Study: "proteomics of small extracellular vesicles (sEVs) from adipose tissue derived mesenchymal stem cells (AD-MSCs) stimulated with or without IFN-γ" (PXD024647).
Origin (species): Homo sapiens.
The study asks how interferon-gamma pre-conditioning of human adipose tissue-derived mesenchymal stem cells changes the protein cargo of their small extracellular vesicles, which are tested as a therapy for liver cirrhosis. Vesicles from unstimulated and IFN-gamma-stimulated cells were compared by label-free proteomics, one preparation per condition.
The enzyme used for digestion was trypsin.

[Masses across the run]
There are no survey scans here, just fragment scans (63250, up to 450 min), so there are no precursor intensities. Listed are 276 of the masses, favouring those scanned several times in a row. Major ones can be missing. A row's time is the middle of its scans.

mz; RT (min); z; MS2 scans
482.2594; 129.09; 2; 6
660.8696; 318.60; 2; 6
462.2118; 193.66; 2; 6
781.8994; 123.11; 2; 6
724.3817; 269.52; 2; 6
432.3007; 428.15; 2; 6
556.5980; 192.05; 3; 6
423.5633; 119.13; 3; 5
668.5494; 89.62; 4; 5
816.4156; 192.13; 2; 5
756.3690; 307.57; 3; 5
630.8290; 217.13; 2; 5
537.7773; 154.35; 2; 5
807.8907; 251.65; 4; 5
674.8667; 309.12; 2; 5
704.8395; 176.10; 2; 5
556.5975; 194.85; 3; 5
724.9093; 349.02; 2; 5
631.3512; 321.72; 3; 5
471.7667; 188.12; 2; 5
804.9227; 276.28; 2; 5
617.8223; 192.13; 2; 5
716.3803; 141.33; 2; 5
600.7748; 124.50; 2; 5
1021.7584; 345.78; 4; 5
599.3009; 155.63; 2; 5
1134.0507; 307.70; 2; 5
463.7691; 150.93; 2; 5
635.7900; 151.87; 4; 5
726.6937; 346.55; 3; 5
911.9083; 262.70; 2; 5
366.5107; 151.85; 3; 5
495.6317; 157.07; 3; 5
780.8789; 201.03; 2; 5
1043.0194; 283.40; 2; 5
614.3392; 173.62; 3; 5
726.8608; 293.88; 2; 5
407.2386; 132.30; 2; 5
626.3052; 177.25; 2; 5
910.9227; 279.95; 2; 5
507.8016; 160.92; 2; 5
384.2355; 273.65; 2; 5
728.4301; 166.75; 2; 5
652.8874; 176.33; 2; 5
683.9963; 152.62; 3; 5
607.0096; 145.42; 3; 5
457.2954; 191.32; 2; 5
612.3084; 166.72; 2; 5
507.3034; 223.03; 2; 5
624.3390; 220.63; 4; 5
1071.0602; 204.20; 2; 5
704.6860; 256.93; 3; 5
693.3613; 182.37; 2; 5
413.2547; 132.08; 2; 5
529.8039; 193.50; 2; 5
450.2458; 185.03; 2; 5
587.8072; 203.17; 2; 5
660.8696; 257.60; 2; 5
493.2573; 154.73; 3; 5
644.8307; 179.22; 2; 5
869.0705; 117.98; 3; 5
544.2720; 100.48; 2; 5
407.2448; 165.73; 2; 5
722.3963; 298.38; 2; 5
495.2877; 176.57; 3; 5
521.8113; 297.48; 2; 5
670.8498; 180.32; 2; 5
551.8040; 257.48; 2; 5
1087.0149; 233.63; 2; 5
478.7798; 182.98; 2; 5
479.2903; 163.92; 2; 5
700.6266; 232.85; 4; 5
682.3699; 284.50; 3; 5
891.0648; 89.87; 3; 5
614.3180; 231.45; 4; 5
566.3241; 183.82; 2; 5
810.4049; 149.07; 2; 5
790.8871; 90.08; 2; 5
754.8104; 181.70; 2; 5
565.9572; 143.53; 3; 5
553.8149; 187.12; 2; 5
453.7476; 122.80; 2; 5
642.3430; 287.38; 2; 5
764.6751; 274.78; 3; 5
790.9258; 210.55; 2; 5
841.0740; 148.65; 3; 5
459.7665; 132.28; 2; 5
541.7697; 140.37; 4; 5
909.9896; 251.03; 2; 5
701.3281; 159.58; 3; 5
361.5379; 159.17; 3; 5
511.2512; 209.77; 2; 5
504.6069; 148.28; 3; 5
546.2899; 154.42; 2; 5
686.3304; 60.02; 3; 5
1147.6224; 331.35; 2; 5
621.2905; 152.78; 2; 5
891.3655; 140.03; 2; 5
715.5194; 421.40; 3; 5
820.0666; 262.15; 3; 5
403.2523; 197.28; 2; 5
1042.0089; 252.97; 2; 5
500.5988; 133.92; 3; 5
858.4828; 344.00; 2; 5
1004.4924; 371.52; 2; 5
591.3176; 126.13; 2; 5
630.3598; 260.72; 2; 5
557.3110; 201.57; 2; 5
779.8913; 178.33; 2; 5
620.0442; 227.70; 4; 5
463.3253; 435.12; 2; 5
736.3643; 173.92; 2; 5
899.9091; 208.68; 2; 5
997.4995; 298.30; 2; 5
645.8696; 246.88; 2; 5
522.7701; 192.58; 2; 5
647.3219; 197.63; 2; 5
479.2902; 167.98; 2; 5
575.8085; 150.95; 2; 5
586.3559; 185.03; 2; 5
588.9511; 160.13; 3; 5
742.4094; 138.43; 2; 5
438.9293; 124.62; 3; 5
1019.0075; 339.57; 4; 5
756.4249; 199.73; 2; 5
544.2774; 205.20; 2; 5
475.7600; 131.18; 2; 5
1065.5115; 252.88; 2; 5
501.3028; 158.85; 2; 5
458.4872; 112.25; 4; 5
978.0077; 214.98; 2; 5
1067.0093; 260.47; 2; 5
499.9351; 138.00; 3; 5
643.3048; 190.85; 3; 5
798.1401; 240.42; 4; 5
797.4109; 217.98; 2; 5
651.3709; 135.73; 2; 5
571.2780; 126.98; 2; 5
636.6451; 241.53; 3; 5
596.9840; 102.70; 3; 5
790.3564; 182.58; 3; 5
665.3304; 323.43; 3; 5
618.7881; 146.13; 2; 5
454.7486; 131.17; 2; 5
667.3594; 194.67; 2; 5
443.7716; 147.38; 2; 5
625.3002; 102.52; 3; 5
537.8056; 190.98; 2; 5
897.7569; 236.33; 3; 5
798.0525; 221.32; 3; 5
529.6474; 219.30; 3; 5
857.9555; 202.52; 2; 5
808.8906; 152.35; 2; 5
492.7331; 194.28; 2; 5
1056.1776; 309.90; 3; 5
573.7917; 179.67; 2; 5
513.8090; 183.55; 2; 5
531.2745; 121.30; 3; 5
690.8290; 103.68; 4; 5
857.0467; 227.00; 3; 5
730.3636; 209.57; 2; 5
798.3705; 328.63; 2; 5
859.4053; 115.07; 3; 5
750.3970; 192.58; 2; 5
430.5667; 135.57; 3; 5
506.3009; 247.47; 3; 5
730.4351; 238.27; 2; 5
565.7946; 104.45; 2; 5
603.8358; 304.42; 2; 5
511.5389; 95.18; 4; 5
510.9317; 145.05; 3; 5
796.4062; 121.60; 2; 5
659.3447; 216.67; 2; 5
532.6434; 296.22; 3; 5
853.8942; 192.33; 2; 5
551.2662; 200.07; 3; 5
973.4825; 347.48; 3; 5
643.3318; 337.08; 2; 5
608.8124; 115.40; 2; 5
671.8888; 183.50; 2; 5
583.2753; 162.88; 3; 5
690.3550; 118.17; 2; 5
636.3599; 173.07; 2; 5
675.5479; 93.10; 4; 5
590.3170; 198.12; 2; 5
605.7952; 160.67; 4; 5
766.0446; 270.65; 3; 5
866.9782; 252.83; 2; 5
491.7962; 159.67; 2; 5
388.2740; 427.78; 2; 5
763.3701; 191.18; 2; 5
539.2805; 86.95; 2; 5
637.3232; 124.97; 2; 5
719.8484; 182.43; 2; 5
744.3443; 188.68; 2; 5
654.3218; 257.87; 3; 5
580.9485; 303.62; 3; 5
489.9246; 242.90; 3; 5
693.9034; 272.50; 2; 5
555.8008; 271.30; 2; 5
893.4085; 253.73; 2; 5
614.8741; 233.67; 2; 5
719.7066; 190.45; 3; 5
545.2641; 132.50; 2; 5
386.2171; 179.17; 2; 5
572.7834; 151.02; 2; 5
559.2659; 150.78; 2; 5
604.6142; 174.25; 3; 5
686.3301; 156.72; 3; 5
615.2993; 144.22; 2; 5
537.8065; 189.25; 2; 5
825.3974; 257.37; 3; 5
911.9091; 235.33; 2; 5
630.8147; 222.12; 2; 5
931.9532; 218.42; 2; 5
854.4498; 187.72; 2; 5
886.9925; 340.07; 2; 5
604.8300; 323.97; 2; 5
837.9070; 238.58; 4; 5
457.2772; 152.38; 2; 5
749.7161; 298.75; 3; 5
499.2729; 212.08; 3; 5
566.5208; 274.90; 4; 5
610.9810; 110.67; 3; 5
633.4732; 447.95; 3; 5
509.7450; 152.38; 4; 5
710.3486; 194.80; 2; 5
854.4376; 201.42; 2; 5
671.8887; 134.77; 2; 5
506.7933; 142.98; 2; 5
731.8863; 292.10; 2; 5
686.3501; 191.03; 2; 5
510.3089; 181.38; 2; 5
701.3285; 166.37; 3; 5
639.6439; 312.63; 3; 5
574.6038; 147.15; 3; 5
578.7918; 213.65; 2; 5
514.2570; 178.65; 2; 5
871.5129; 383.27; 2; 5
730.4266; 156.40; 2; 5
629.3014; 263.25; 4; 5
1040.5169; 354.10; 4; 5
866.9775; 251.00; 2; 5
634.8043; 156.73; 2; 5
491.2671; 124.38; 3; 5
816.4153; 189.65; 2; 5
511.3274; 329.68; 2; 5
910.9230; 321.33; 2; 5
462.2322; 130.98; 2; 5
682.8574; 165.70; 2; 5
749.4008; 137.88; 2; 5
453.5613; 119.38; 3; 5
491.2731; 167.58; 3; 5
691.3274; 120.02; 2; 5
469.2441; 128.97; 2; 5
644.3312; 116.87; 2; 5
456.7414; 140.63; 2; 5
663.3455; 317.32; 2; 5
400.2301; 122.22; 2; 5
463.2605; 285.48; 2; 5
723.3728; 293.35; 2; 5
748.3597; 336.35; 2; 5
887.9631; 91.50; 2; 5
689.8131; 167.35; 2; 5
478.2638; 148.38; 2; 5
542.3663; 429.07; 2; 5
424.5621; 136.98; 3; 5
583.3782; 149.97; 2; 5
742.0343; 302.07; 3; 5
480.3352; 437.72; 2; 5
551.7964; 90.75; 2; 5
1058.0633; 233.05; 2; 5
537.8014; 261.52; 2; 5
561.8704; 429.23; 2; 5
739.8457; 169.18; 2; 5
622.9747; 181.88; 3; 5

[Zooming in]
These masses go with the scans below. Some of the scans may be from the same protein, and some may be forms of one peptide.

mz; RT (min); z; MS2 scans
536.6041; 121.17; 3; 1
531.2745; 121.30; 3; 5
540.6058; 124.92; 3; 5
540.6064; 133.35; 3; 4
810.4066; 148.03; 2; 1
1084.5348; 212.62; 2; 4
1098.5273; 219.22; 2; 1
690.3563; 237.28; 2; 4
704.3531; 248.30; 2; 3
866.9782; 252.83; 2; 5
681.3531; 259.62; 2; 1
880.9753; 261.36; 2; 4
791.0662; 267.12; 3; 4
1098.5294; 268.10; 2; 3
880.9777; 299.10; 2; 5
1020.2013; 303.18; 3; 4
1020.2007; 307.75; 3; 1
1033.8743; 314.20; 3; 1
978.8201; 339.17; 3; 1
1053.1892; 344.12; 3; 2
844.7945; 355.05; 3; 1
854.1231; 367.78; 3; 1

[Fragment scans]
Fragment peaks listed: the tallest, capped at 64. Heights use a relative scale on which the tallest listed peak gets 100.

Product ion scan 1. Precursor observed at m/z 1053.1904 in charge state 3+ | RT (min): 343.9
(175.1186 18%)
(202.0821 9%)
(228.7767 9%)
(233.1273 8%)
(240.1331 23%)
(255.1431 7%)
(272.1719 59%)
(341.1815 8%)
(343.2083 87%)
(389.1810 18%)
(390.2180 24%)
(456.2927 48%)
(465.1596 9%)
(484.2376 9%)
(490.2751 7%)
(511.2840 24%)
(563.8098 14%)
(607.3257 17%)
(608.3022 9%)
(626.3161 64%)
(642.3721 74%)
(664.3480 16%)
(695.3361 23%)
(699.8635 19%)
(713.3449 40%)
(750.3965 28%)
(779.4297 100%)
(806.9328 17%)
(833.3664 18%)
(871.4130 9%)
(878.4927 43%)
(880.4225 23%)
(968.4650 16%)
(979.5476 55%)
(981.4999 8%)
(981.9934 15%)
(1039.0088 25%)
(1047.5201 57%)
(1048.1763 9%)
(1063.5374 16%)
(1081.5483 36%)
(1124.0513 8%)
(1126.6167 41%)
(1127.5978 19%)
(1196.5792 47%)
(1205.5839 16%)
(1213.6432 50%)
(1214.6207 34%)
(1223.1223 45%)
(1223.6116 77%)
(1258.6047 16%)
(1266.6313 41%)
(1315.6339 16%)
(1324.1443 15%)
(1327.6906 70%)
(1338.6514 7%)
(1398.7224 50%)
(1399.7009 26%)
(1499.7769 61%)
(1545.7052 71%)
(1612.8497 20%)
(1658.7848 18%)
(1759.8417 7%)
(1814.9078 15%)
ID: (pyro)-QKTGLDSPTGIDFSDITANSFTVHWIAPR (almost certain)
Source protein: Fibronectin (FN1, P02751)
Fragment annotation:
175.1186 y1
272.1719 y2
343.2083 y3
456.2927 y4
642.3721 y5
779.4297 y6
390.2180 y6(2+)
878.4927 y7
979.5476 y8
490.2751 y8(2+)
1126.6167 y9
563.8098 y9(2+)
1213.6432 y10
607.3257 y10(2+)
1327.6906 y11
664.3480 y11(2+)
1398.7224 y12
699.8635 y12(2+)
1499.7769 y13
750.3965 y13(2+)
1612.8497 y14
806.9328 y14(2+)
1814.9078 y16
981.4999 y17(2+)
1039.0088 y18(2+)
1124.0513 y20(2+)
1223.1223 y22(2+)
1266.6313 y23(2+)
1324.1443 y24(2+)
240.1331 b2
341.1815 b3
511.2840 b5
626.3161 b6
713.3449 b7
968.4650 b10
1081.5483 b11
1196.5792 b12
1545.7052 b15
1658.7848 b16
1759.8417 b17
880.4225 b17(2+)
1258.6047 b24(2+)
255.1431 y2-NH3
1315.6339 y24-NH3(2+)
608.3022 b6-H2O
695.3361 b7-H2O
1063.5374 b11-H2O
871.4130 b17-H2O(2+)
1047.5201 precursor-NH3(3+)
202.0821 int NS
465.1596 int DFSD
484.2376 int PTGID
981.9934 y17(2+) isotope

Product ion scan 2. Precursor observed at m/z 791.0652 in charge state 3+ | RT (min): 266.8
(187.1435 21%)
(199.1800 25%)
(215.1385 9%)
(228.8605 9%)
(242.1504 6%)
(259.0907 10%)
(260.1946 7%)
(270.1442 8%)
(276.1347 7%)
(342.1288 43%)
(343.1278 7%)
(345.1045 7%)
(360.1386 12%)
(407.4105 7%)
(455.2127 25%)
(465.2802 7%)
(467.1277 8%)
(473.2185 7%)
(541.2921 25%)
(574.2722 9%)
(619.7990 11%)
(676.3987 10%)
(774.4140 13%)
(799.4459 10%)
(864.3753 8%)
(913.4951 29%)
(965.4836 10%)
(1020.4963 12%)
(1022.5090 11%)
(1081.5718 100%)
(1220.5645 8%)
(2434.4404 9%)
ID: (fo)-TETITGFQVDAVPANGQTPIQR (about even)
Source protein: Fibronectin (FN1, P02751), if the peptide is right
Fragment annotation:
799.4459 y7
913.4951 y8
1081.5718 y10
541.2921 y10(2+)
259.0907 b2
360.1386 b3
473.2185 b4
574.2722 b5
342.1288 b3-H2O
455.2127 b4-H2O
187.1435 int TI-CO
215.1385 int TI
242.1504 int IQ
276.1347 int FQ

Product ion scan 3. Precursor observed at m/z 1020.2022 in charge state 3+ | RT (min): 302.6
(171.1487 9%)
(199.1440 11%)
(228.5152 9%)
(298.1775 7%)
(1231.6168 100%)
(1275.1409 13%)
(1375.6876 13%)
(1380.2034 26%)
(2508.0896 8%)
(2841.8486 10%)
ID: VVTPLSPPTNLHLEANPDTGVLTVSW(ox)ER (less likely); or VVTPLSPPTNLHLEANP(ox)DTGVLTVSWER (less likely)
These differ only in where the modification sits.
Source protein: Fibronectin (FN1, P02751), if the peptide is right
Fragment annotation, assuming the first:
1375.6876 y12
1231.6168 y22(2+)
1275.1409 y23(2+)
1380.2034 y25(2+)
199.1440 b2
171.1487 a2
298.1775 int VTP

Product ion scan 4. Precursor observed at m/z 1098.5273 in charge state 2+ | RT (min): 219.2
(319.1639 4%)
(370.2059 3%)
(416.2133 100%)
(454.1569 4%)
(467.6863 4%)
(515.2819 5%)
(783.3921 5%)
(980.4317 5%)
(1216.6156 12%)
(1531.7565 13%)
ID: ITYGETGGNSPVQEFTVPGS(fo)K (about even)
Source protein: Fibronectin (FN1, P02751), if the peptide is right
Fragment annotation:
319.1639 y3
416.2133 y4
515.2819 y5
1216.6156 y11
1531.7565 y15
980.4317 b10

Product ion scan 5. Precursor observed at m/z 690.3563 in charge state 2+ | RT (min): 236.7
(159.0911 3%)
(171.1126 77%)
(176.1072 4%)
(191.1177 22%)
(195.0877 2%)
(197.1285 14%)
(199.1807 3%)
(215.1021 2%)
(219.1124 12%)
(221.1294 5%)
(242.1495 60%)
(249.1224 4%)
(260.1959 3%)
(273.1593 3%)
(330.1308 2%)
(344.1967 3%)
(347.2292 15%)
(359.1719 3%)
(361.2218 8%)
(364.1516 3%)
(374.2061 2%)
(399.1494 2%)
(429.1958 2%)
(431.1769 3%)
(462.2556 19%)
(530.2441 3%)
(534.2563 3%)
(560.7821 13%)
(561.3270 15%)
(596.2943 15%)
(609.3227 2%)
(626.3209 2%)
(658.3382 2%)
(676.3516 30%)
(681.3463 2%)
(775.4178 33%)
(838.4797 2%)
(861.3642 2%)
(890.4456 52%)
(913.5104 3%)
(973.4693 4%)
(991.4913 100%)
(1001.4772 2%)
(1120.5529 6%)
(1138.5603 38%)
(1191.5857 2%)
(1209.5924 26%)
ID: GLAFTDVDVDSIK (almost certain)
Source protein: Fibronectin (FN1, P02751)
Fragment annotation:
260.1959 y2
347.2292 y3
462.2556 y4
561.3270 y5
676.3516 y6
775.4178 y7
890.4456 y8
991.4913 y9
1138.5603 y10
1209.5924 y11
171.1126 b2
242.1495 b3
658.3382 y6-H2O
1120.5529 y10-H2O
560.7821 y10-H2O(2+)
1191.5857 y11-H2O
596.2943 y11-H2O(2+)
681.3463 precursor-H2O(2+)
191.1177 int AF-CO
215.1021 int DV
219.1124 int AF
221.1294 int FT-CO
249.1224 int FT
330.1308 int DVD
364.1516 int FTD
429.1958 int DVDV
431.1769 int TDVD

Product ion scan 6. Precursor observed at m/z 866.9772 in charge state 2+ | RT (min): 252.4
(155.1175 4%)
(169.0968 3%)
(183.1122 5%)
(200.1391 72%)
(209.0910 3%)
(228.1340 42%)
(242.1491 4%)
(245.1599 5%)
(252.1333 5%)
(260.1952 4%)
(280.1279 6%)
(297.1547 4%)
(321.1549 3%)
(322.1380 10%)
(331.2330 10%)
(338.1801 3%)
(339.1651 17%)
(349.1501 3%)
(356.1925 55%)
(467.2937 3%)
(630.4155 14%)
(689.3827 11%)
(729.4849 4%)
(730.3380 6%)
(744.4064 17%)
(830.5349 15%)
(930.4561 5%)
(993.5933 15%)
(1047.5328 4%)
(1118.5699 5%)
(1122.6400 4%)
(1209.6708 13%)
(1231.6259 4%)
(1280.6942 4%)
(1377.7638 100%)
ID: NLQPASEYTVSLVAIK (almost certain)
Source protein: Fibronectin (FN1, P02751)
Fragment annotation:
260.1952 y2
331.2330 y3
630.4155 y6
729.4849 y7
830.5349 y8
993.5933 y9
1122.6400 y10
1209.6708 y11
1280.6942 y12
1377.7638 y13
689.3827 y13(2+)
228.1340 b2
356.1925 b3
744.4064 y14-H2O(2+)
338.1801 b3-H2O
339.1651 b3-NH3
200.1391 a2
169.0968 int PA
242.1491 int LQ
297.1547 int QPA

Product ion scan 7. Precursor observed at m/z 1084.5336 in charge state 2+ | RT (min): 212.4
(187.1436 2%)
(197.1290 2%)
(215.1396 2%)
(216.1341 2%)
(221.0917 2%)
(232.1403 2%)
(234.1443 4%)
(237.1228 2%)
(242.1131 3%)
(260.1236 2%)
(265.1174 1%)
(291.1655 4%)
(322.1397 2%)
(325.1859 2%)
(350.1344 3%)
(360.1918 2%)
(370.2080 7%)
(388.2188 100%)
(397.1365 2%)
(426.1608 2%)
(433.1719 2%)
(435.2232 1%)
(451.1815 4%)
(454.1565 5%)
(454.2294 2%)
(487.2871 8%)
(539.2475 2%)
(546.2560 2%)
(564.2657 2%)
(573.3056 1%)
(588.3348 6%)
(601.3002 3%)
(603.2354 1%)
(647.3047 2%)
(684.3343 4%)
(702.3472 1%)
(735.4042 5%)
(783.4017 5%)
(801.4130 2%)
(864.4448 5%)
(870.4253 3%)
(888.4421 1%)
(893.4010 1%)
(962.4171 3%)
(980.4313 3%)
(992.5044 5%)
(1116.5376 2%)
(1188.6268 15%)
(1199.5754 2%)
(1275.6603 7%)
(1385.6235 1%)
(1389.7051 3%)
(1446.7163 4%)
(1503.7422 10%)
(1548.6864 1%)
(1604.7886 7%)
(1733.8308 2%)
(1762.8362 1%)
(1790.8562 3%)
ID: ITYGETGGNSPVQEFTVPGSK (almost certain)
Source protein: Fibronectin (FN1, P02751)
Fragment annotation:
234.1443 y2
291.1655 y3
388.2188 y4
487.2871 y5
588.3348 y6
735.4042 y7
864.4448 y8
992.5044 y9
1188.6268 y11
1275.6603 y12
1389.7051 y13
1446.7163 y14
1503.7422 y15
1604.7886 y16
1733.8308 y17
1790.8562 y18
215.1396 b2
435.2232 b4
564.2657 b5
893.4010 b9
980.4313 b10
216.1341 y2-H2O
370.2080 y4-H2O
197.1290 b2-H2O
360.1918 b3-H2O
546.2560 b5-H2O
647.3047 b6-H2O
962.4171 b10-H2O
1762.8362 b17-H2O
187.1436 a2
221.0917 int YG
237.1228 int TY-CO
242.1131 int PGS
265.1174 int TY
322.1397 int TYG
325.1859 int PVQ
350.1344 int YGE
451.1815 int TYGE
454.2294 int PVQE
601.3002 int PVQEF
702.3472 int PVQEFT

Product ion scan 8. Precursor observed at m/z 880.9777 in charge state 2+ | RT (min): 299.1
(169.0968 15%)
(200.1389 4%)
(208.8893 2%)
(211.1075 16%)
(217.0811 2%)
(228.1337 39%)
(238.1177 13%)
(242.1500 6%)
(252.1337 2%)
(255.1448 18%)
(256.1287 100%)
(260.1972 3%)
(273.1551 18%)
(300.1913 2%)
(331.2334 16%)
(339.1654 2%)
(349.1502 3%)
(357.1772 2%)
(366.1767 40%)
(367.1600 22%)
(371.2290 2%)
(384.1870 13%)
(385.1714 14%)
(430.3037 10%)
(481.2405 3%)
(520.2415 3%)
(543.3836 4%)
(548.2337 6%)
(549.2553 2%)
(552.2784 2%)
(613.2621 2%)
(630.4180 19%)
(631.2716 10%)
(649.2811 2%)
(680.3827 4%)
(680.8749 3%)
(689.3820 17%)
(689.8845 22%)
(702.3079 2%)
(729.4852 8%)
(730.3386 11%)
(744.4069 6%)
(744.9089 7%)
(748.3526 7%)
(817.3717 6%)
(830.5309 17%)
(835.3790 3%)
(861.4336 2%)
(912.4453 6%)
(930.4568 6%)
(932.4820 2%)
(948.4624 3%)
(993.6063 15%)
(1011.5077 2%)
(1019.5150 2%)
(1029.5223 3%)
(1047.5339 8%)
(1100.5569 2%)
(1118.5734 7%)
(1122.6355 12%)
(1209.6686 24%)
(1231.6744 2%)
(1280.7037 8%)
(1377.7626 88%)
Compared with scan 6, this peptide measures about 28.00 Da heavier. Shared peaks include scan 6's y7, y8, y9, y10, y11, y12, y13 and y13(2+). Moved by the same mass: that scan's b2 to 256.1287, b3 to 384.1870.
ID: (fo)-NLQPASEYTVSLVAIK (more likely than not)
Source protein: Fibronectin (FN1, P02751), if the peptide is right
Fragment annotation:
260.1972 y2
331.2334 y3
430.3037 y4
543.3836 y5
630.4180 y6
729.4852 y7
830.5309 y8
993.6063 y9
1122.6355 y10
1209.6686 y11
1280.7037 y12
1377.7626 y13
689.3820 y13(2+)
256.1287 b2
384.1870 b3
481.2405 b4
552.2784 b5
680.3827 y13-H2O(2+)
680.8749 y13-NH3(2+)
744.4069 y14-H2O(2+)
744.9089 y14-NH3(2+)
238.1177 b2-H2O
366.1767 b3-H2O
367.1600 b3-NH3
228.1337 a2
169.0968 int PA
217.0811 int SE
242.1500 int LQ
300.1913 int VSL
371.2290 int SLVA
385.1714 int PASE
548.2337 int PASEY
649.2811 int PASEYT
689.8845 y13(2+) isotope

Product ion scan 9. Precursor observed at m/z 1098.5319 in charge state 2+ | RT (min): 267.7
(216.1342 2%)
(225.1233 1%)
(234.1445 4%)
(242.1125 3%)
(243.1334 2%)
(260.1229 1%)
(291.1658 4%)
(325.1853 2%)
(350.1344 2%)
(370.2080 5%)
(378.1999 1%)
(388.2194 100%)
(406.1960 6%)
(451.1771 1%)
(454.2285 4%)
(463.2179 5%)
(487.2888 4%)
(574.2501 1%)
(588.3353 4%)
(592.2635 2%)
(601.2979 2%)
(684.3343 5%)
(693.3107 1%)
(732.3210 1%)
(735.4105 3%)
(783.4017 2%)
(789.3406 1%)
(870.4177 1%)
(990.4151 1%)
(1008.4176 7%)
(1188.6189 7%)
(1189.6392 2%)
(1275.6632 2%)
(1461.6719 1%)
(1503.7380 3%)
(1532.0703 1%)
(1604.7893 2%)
Compared with scan 7, the neutral mass is about 28.00 Da heavier. The peaks in common include that scan's y4, y5, y6, y7, y11, y12, y15 and y16. Moved by the same mass: scan 7's b2 to 243.1334, b4 to 463.2179, b5 to 592.2635, b10 to 1008.4176.
ID: (fo)-ITYGETGGNSPVQEFTVPGSK (more likely than not); or IT(fo)YGETGGNSPVQEFTVPGSK (less likely)
These differ only in where the modification sits.
Source protein: Fibronectin (FN1, P02751)
Fragment annotation, assuming the first:
234.1445 y2
291.1658 y3
388.2194 y4
487.2888 y5
588.3353 y6
735.4105 y7
1188.6189 y11
1275.6632 y12
1503.7380 y15
1604.7893 y16
243.1334 b2
406.1960 b3
463.2179 b4
592.2635 b5
693.3107 b6
1008.4176 b10
216.1342 y2-H2O
370.2080 y4-H2O
225.1233 b2-H2O
574.2501 b5-H2O
732.3210 b7-H2O
789.3406 b8-H2O
990.4151 b10-H2O
378.1999 a3
242.1125 int PGS
325.1853 int PVQ
350.1344 int YGE
454.2285 int PVQE
601.2979 int PVQEF

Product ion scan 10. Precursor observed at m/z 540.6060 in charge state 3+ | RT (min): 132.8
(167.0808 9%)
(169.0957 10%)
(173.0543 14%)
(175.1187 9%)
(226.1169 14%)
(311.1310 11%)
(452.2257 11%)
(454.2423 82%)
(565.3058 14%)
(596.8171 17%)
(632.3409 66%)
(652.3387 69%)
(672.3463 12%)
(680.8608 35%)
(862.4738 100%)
ID: GDSPAS(fo)SKPISINYR (about even); or GDSPASS(fo)KPISINYR (about even)
These differ only in where the modification sits.
Source protein: Fibronectin (FN1, P02751)
Fragment annotation, assuming the first:
175.1187 y1
452.2257 y3
565.3058 y4
652.3387 y5
862.4738 y7
596.8171 y10(2+)
632.3409 y11(2+)
680.8608 y12(2+)
454.2423 y12(3+)
173.0543 b2
672.3463 y12-NH3(2+)
169.0957 int PA

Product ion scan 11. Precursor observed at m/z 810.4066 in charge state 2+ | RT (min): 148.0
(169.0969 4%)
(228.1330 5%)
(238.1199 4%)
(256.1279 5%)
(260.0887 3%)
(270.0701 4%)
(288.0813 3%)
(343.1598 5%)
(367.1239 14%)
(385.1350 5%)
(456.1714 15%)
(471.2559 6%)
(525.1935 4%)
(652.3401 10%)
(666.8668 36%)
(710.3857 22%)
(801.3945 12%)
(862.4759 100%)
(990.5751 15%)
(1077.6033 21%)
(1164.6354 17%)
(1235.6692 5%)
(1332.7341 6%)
ID: (fo)-GDSPASSKPISINYR (highly likely)
Source protein: Fibronectin (FN1, P02751)
Fragment annotation:
652.3401 y5
862.4759 y7
990.5751 y8
1077.6033 y9
1164.6354 y10
1235.6692 y11
1332.7341 y12
666.8668 y12(2+)
710.3857 y13(2+)
288.0813 b3
385.1350 b4
456.1714 b5
270.0701 b3-H2O
367.1239 b4-H2O
525.1935 b6-H2O
260.0887 a3
801.3945 precursor-H2O(2+)
169.0969 int PA
228.1330 int IN
238.1199 int SPA-H2O
256.1279 int SPA
343.1598 int SPAS
471.2559 int PASSK

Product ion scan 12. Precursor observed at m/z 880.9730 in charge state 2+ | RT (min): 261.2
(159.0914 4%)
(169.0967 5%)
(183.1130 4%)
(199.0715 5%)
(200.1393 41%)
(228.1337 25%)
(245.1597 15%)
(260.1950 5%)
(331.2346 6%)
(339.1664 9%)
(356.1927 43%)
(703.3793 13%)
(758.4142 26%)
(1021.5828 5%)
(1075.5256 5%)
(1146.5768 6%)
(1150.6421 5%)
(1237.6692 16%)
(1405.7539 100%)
ID: NLQPASEYTVS(fo)LVAIK (less likely); or NLQPASEYT(fo)VSLVAIK (less likely)
These differ only in where the modification sits.
Source protein: Fibronectin (FN1, P02751), if the peptide is right
Fragment annotation, assuming the first:
260.1950 y2
331.2346 y3
1021.5828 y9
1150.6421 y10
1237.6692 y11
1405.7539 y13
703.3793 y13(2+)
228.1337 b2
356.1927 b3
758.4142 y14-H2O(2+)
339.1664 b3-NH3
200.1393 a2
169.0967 int PA

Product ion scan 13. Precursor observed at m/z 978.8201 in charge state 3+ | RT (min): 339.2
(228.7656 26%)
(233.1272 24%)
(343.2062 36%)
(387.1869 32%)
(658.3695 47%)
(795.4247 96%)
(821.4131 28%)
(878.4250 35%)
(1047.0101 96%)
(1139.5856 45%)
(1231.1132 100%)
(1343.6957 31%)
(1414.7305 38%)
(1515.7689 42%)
ID: TGLDSPTGIDFSDITANSFTVHW(ox)IAPR (less likely)
Source protein: Fibronectin (FN1, P02751), if the peptide is right
Fragment annotation:
343.2062 y3
658.3695 y5
795.4247 y6
1343.6957 y11
1414.7305 y12
1515.7689 y13
1047.0101 y18(2+)
1231.1132 y22(2+)
387.1869 b4

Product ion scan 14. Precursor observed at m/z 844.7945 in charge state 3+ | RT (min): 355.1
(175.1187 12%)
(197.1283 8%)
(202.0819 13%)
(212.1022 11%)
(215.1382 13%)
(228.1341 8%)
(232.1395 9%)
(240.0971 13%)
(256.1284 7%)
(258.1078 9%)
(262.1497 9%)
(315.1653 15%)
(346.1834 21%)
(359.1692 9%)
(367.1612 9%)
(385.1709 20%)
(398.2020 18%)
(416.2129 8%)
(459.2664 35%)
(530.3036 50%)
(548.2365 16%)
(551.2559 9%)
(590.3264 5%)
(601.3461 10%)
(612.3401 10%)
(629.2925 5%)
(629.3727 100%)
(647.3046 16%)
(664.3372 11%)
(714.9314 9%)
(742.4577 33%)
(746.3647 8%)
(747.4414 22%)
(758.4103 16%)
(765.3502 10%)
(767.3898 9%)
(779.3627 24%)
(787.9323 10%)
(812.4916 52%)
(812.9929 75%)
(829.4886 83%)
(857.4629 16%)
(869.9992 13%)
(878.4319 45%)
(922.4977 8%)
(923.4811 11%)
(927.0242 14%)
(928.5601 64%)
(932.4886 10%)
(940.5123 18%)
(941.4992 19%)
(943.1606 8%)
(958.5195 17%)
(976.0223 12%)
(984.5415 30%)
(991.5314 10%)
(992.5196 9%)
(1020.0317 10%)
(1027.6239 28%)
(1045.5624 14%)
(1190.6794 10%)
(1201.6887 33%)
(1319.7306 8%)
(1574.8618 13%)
ID: NSITLTNLTPGTEYVVSIVALNGR (almost certain)
Source protein: Fibronectin (FN1, P02751)
Fragment annotation:
175.1187 y1
232.1395 y2
346.1834 y3
459.2664 y4
530.3036 y5
629.3727 y6
742.4577 y7
829.4886 y8
928.5601 y9
1027.6239 y10
1190.6794 y11
1319.7306 y12
1574.8618 y15
787.9323 y15(2+)
202.0819 b2
315.1653 b3
416.2129 b4
958.5195 b9
398.2020 b4-H2O
612.3401 b6-H2O
940.5123 b9-H2O
941.4992 b9-NH3
197.1283 int IT-H2O
215.1382 int IT
228.1341 int NL
256.1284 int TPG
385.1709 int PGTE
548.2365 int PGTEY
647.3046 int PGTEYV

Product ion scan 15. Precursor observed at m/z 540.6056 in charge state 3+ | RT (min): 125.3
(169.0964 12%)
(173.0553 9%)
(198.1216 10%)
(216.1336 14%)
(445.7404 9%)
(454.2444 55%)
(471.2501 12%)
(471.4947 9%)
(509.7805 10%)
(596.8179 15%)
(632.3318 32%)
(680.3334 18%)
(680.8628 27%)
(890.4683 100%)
ID: GDSPASSKPIS(fo)INYR (highly likely)
Source protein: Fibronectin (FN1, P02751)
Fragment annotation:
680.3334 y5
890.4683 y7
445.7404 y7(2+)
509.7805 y8(2+)
596.8179 y10(2+)
632.3318 y11(2+)
680.8628 y12(2+)
454.2444 y12(3+)
173.0553 b2
169.0964 int PA
198.1216 int SK-H2O
216.1336 int SK

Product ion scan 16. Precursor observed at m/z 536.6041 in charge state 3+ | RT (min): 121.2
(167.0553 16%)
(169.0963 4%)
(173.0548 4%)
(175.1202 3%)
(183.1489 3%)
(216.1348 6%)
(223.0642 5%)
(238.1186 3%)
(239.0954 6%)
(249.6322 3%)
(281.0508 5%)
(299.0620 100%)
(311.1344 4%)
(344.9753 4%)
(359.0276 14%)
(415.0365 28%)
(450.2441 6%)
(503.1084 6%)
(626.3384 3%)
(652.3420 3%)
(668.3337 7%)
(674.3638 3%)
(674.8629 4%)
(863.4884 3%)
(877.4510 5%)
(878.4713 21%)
ID: GDSPASSKP(ox)ISINYR (less likely)
Source protein: Fibronectin (FN1, P02751), if the peptide is right
Fragment annotation:
175.1202 y1
652.3420 y5
878.4713 y7
626.3384 y11(2+)
674.8629 y12(2+)
450.2441 y12(3+)
173.0548 b2

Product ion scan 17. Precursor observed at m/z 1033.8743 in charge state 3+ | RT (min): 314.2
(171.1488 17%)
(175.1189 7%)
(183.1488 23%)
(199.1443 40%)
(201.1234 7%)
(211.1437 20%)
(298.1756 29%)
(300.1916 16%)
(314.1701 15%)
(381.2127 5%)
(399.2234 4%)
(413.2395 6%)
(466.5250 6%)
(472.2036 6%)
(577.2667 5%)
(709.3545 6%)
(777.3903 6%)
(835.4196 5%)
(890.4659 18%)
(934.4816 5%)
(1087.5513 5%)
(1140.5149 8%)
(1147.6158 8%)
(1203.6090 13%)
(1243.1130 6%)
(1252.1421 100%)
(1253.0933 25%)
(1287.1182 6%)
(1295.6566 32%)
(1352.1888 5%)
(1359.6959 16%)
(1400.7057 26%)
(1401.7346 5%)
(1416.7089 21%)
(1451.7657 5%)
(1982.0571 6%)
ID: VVTPLSPPTNLHLEANPD(cam)TGVLTVSWER (less likely); or VVTPLSPPTNLH(cam)LEANPDTGVLTVSWER (less likely); or VVTPLSPPTNLHLE(cam)ANPDTGVLTVSWER (less likely)
These differ only in where the modification sits.
Source protein: Fibronectin (FN1, P02751), if the peptide is right
Fragment annotation, assuming the first:
175.1189 y1
577.2667 y4
777.3903 y6
890.4659 y7
1147.6158 y10
1416.7089 y12
1203.6090 y21(2+)
1252.1421 y22(2+)
1295.6566 y23(2+)
1352.1888 y24(2+)
1400.7057 y25(2+)
199.1443 b2
300.1916 b3
1243.1130 y22-H2O(2+)
1287.1182 y23-NH3(2+)
171.1488 a2
183.1488 int PL-CO
201.1234 int VT
211.1437 int PL
298.1756 int VTP
314.1701 int LEA
399.2234 int TPLS

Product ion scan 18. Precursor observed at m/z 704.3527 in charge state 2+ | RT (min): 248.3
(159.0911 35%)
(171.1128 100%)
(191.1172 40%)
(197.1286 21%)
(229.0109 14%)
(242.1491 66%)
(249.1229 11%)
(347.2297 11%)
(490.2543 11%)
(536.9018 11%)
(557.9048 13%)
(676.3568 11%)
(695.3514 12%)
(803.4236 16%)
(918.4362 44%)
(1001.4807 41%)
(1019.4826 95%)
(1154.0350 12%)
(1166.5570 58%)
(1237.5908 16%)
Against scan 5, this peptide measures about 27.99 Da heavier. Recurring here: that scan's b2 and b3. Shifted by that mass: scan 5's y4 to 490.2543, y7 to 803.4236, y8 to 918.4362, y9 to 1019.4826, y10 to 1166.5570.
ID: GLAFTDVDVDS(fo)IK (about even)
Source protein: Fibronectin (FN1, P02751), if the peptide is right
Fragment annotation:
490.2543 y4
803.4236 y7
918.4362 y8
1019.4826 y9
1166.5570 y10
1237.5908 y11
171.1128 b2
242.1491 b3
1001.4807 y9-H2O
695.3514 precursor-H2O(2+)
249.1229 int FT

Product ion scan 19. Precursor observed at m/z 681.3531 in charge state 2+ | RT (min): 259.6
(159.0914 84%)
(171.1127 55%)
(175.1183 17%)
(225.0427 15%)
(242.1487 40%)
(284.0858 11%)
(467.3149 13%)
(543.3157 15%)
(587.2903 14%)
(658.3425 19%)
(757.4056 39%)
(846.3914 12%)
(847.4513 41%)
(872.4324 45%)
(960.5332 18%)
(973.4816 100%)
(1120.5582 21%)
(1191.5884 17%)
Against scan 5, this peptide measures about 18.01 Da lighter. The peaks in common include scan 5's b2 and b3. Moved by the same mass: scan 5's y5 to 543.3157, y6 to 658.3425, y7 to 757.4056, y8 to 872.4324, y9 to 973.4816.
ID: GLAFTDVDVD(-h2o)SIK (more likely than not); or GLAFTDVDVDS(-h2o)IK (less likely)
These differ only in where the modification sits.
Source protein: Fibronectin (FN1, P02751), if the peptide is right
Fragment annotation, assuming the first:
543.3157 y5
658.3425 y6
757.4056 y7
872.4324 y8
973.4816 y9
1120.5582 y10
1191.5884 y11
171.1127 b2
242.1487 b3
587.2903 b6-H2O

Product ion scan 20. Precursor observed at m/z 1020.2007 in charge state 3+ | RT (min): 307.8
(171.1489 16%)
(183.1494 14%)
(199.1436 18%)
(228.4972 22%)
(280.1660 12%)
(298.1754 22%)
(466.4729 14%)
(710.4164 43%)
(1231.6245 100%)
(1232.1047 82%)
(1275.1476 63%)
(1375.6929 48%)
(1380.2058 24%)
ID: VVTPLSPPTNLHLEANPDTGVLTVSW(ox)ER (less likely); or VVTPLSPPTNLHLEANP(ox)DTGVLTVSWER (less likely)
These differ only in where the modification sits.
Source protein: Fibronectin (FN1, P02751), if the peptide is right
Fragment annotation, assuming the first:
1375.6929 y12
1231.6245 y22(2+)
1275.1476 y23(2+)
1380.2058 y25(2+)
199.1436 b2
171.1489 a2
280.1660 int VTP-H2O
298.1754 int VTP

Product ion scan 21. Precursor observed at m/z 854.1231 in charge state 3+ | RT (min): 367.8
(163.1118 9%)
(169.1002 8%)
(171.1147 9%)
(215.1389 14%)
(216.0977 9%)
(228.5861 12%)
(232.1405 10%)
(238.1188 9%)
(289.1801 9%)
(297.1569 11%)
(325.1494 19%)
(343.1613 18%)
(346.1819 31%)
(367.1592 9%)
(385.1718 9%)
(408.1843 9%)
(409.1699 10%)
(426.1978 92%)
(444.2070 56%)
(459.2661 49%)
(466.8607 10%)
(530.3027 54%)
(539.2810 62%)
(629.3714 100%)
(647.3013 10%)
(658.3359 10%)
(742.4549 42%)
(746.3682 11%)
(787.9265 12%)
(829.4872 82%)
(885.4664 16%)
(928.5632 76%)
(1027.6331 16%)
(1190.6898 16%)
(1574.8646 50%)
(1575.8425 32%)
Compared with scan 14, this peptide measures about 27.99 Da heavier. Recurring here: scan 14's y6, y7, y8, y9, y10, y11, y15 and y15(2+). Shifted by that mass: scan 14's b4 to 444.2070.
ID: (fo)-NSITLTNLTPGTEYVVSIVALNGR (highly likely)
Source protein: Fibronectin (FN1, P02751)
Fragment annotation:
232.1405 y2
346.1819 y3
459.2661 y4
530.3027 y5
629.3714 y6
742.4549 y7
829.4872 y8
928.5632 y9
1027.6331 y10
1190.6898 y11
1574.8646 y15
787.9265 y15(2+)
343.1613 b3
444.2070 b4
658.3359 b6
885.4664 b8
325.1494 b3-H2O
426.1978 b4-H2O
539.2810 b5-H2O
215.1389 int IT
216.0977 int TN
385.1718 int PGTE
647.3013 int PGTEYV

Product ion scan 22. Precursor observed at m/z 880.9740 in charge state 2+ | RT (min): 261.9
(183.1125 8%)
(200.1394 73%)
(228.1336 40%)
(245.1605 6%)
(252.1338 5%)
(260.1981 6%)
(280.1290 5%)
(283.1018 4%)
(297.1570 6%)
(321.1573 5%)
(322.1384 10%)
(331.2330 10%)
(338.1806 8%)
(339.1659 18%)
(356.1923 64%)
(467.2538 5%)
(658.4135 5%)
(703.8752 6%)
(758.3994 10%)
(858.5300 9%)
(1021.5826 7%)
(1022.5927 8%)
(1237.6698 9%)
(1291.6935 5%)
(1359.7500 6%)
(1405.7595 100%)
Against scan 6, the neutral mass is about 27.99 Da heavier. The peaks in common include scan 6's b2, b3, y2 and y3. Shifted by that mass: scan 6's y6 to 658.4135, y8 to 858.5300, y9 to 1021.5826, y11 to 1237.6698, y13 to 1405.7595.
ID: NLQPASEYTVS(fo)LVAIK (highly likely)
Source protein: Fibronectin (FN1, P02751)
Fragment annotation:
260.1981 y2
331.2330 y3
658.4135 y6
858.5300 y8
1021.5826 y9
1237.6698 y11
1405.7595 y13
228.1336 b2
356.1923 b3
1291.6935 y12-NH3
758.3994 y14-H2O(2+)
338.1806 b3-H2O
339.1659 b3-NH3
200.1394 a2
297.1570 int QPA
1022.5927 y9 isotope

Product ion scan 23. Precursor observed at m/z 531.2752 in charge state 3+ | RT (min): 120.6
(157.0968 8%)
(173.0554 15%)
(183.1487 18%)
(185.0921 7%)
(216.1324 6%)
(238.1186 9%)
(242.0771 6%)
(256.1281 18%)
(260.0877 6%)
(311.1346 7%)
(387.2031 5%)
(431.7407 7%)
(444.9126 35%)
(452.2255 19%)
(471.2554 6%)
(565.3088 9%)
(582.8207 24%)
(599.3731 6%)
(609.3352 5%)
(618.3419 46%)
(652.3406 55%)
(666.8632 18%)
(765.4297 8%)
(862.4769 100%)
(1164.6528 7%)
Against scan 15, this peptide measures about 27.99 Da lighter. The peaks in common include that scan's b2. Shifted by that mass, divided by the ion's charge: that scan's y5 to 652.3406, y7 to 862.4769, y7(2+) to 431.7407, y10(2+) to 582.8207, y11(2+) to 618.3419.
ID: GDSPASSKPISINYR (almost certain)
Source protein: Fibronectin (FN1, P02751)
Fragment annotation:
452.2255 y3
565.3088 y4
652.3406 y5
765.4297 y6
862.4769 y7
431.7407 y7(2+)
582.8207 y10(2+)
618.3419 y11(2+)
666.8632 y12(2+)
444.9126 y12(3+)
173.0554 b2
260.0877 b3
609.3352 y11-H2O(2+)
242.0771 b3-H2O
157.0968 int SP-CO
185.0921 int SP
216.1324 int SK
238.1186 int SPA-H2O
256.1281 int SPA
471.2554 int PASSK

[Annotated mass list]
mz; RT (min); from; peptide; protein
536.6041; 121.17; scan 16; GDSPASSKP(ox)ISINYR (only a guess); FN1, if the peptide is right
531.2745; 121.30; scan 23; GDSPASSKPISINYR; FN1
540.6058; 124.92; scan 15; GDSPASSKPIS(fo)INYR; FN1
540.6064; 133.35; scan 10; GDSPAS(fo)SKPISINYR (site uncertain); FN1
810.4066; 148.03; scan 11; (fo)-GDSPASSKPISINYR; FN1
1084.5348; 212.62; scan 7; ITYGETGGNSPVQEFTVPGSK; FN1
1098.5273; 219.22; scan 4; ITYGETGGNSPVQEFTVPGS(fo)K (only a guess); FN1, if the peptide is right
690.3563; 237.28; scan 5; GLAFTDVDVDSIK; FN1
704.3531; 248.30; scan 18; GLAFTDVDVDS(fo)IK (uncertain); FN1, if the peptide is right
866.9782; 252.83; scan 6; NLQPASEYTVSLVAIK; FN1
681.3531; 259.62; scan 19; GLAFTDVDVD(-h2o)SIK (uncertain); FN1, if the peptide is right
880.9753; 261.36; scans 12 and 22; NLQPASEYTVS(fo)LVAIK; FN1
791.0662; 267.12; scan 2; (fo)-TETITGFQVDAVPANGQTPIQR (only a guess); FN1, if the peptide is right
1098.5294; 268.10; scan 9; (fo)-ITYGETGGNSPVQEFTVPGSK (site uncertain); FN1
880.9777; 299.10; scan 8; (fo)-NLQPASEYTVSLVAIK (uncertain); FN1, if the peptide is right
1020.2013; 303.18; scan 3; VVTPLSPPTNLHLEANPDTGVLTVSW(ox)ER (only a guess); FN1, if the peptide is right
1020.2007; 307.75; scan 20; VVTPLSPPTNLHLEANPDTGVLTVSW(ox)ER (only a guess); FN1, if the peptide is right
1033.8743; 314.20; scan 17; VVTPLSPPTNLHLEANPD(cam)TGVLTVSWER (only a guess); FN1, if the peptide is right
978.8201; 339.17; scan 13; TGLDSPTGIDFSDITANSFTVHW(ox)IAPR (only a guess); FN1, if the peptide is right
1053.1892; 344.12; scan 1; (pyro)-QKTGLDSPTGIDFSDITANSFTVHWIAPR; FN1
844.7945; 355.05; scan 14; NSITLTNLTPGTEYVVSIVALNGR; FN1
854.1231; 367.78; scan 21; (fo)-NSITLTNLTPGTEYVVSIVALNGR; FN1

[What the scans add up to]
- Scans 1, 5, 6, 7, 9, 10, 11, 14, 15, 21, 22 and 23: 6 peptides of Fibronectin (FN1, P02751). These scans cover residues 1055-1070, 1445-1473, 1502-1525, 1571-1591, 1616-1630 and 1728-1740 of its 2477 residues. Scans 2, 3, 4, 8, 12, 13, 16, 17, 18, 19 and 20 may belong here too.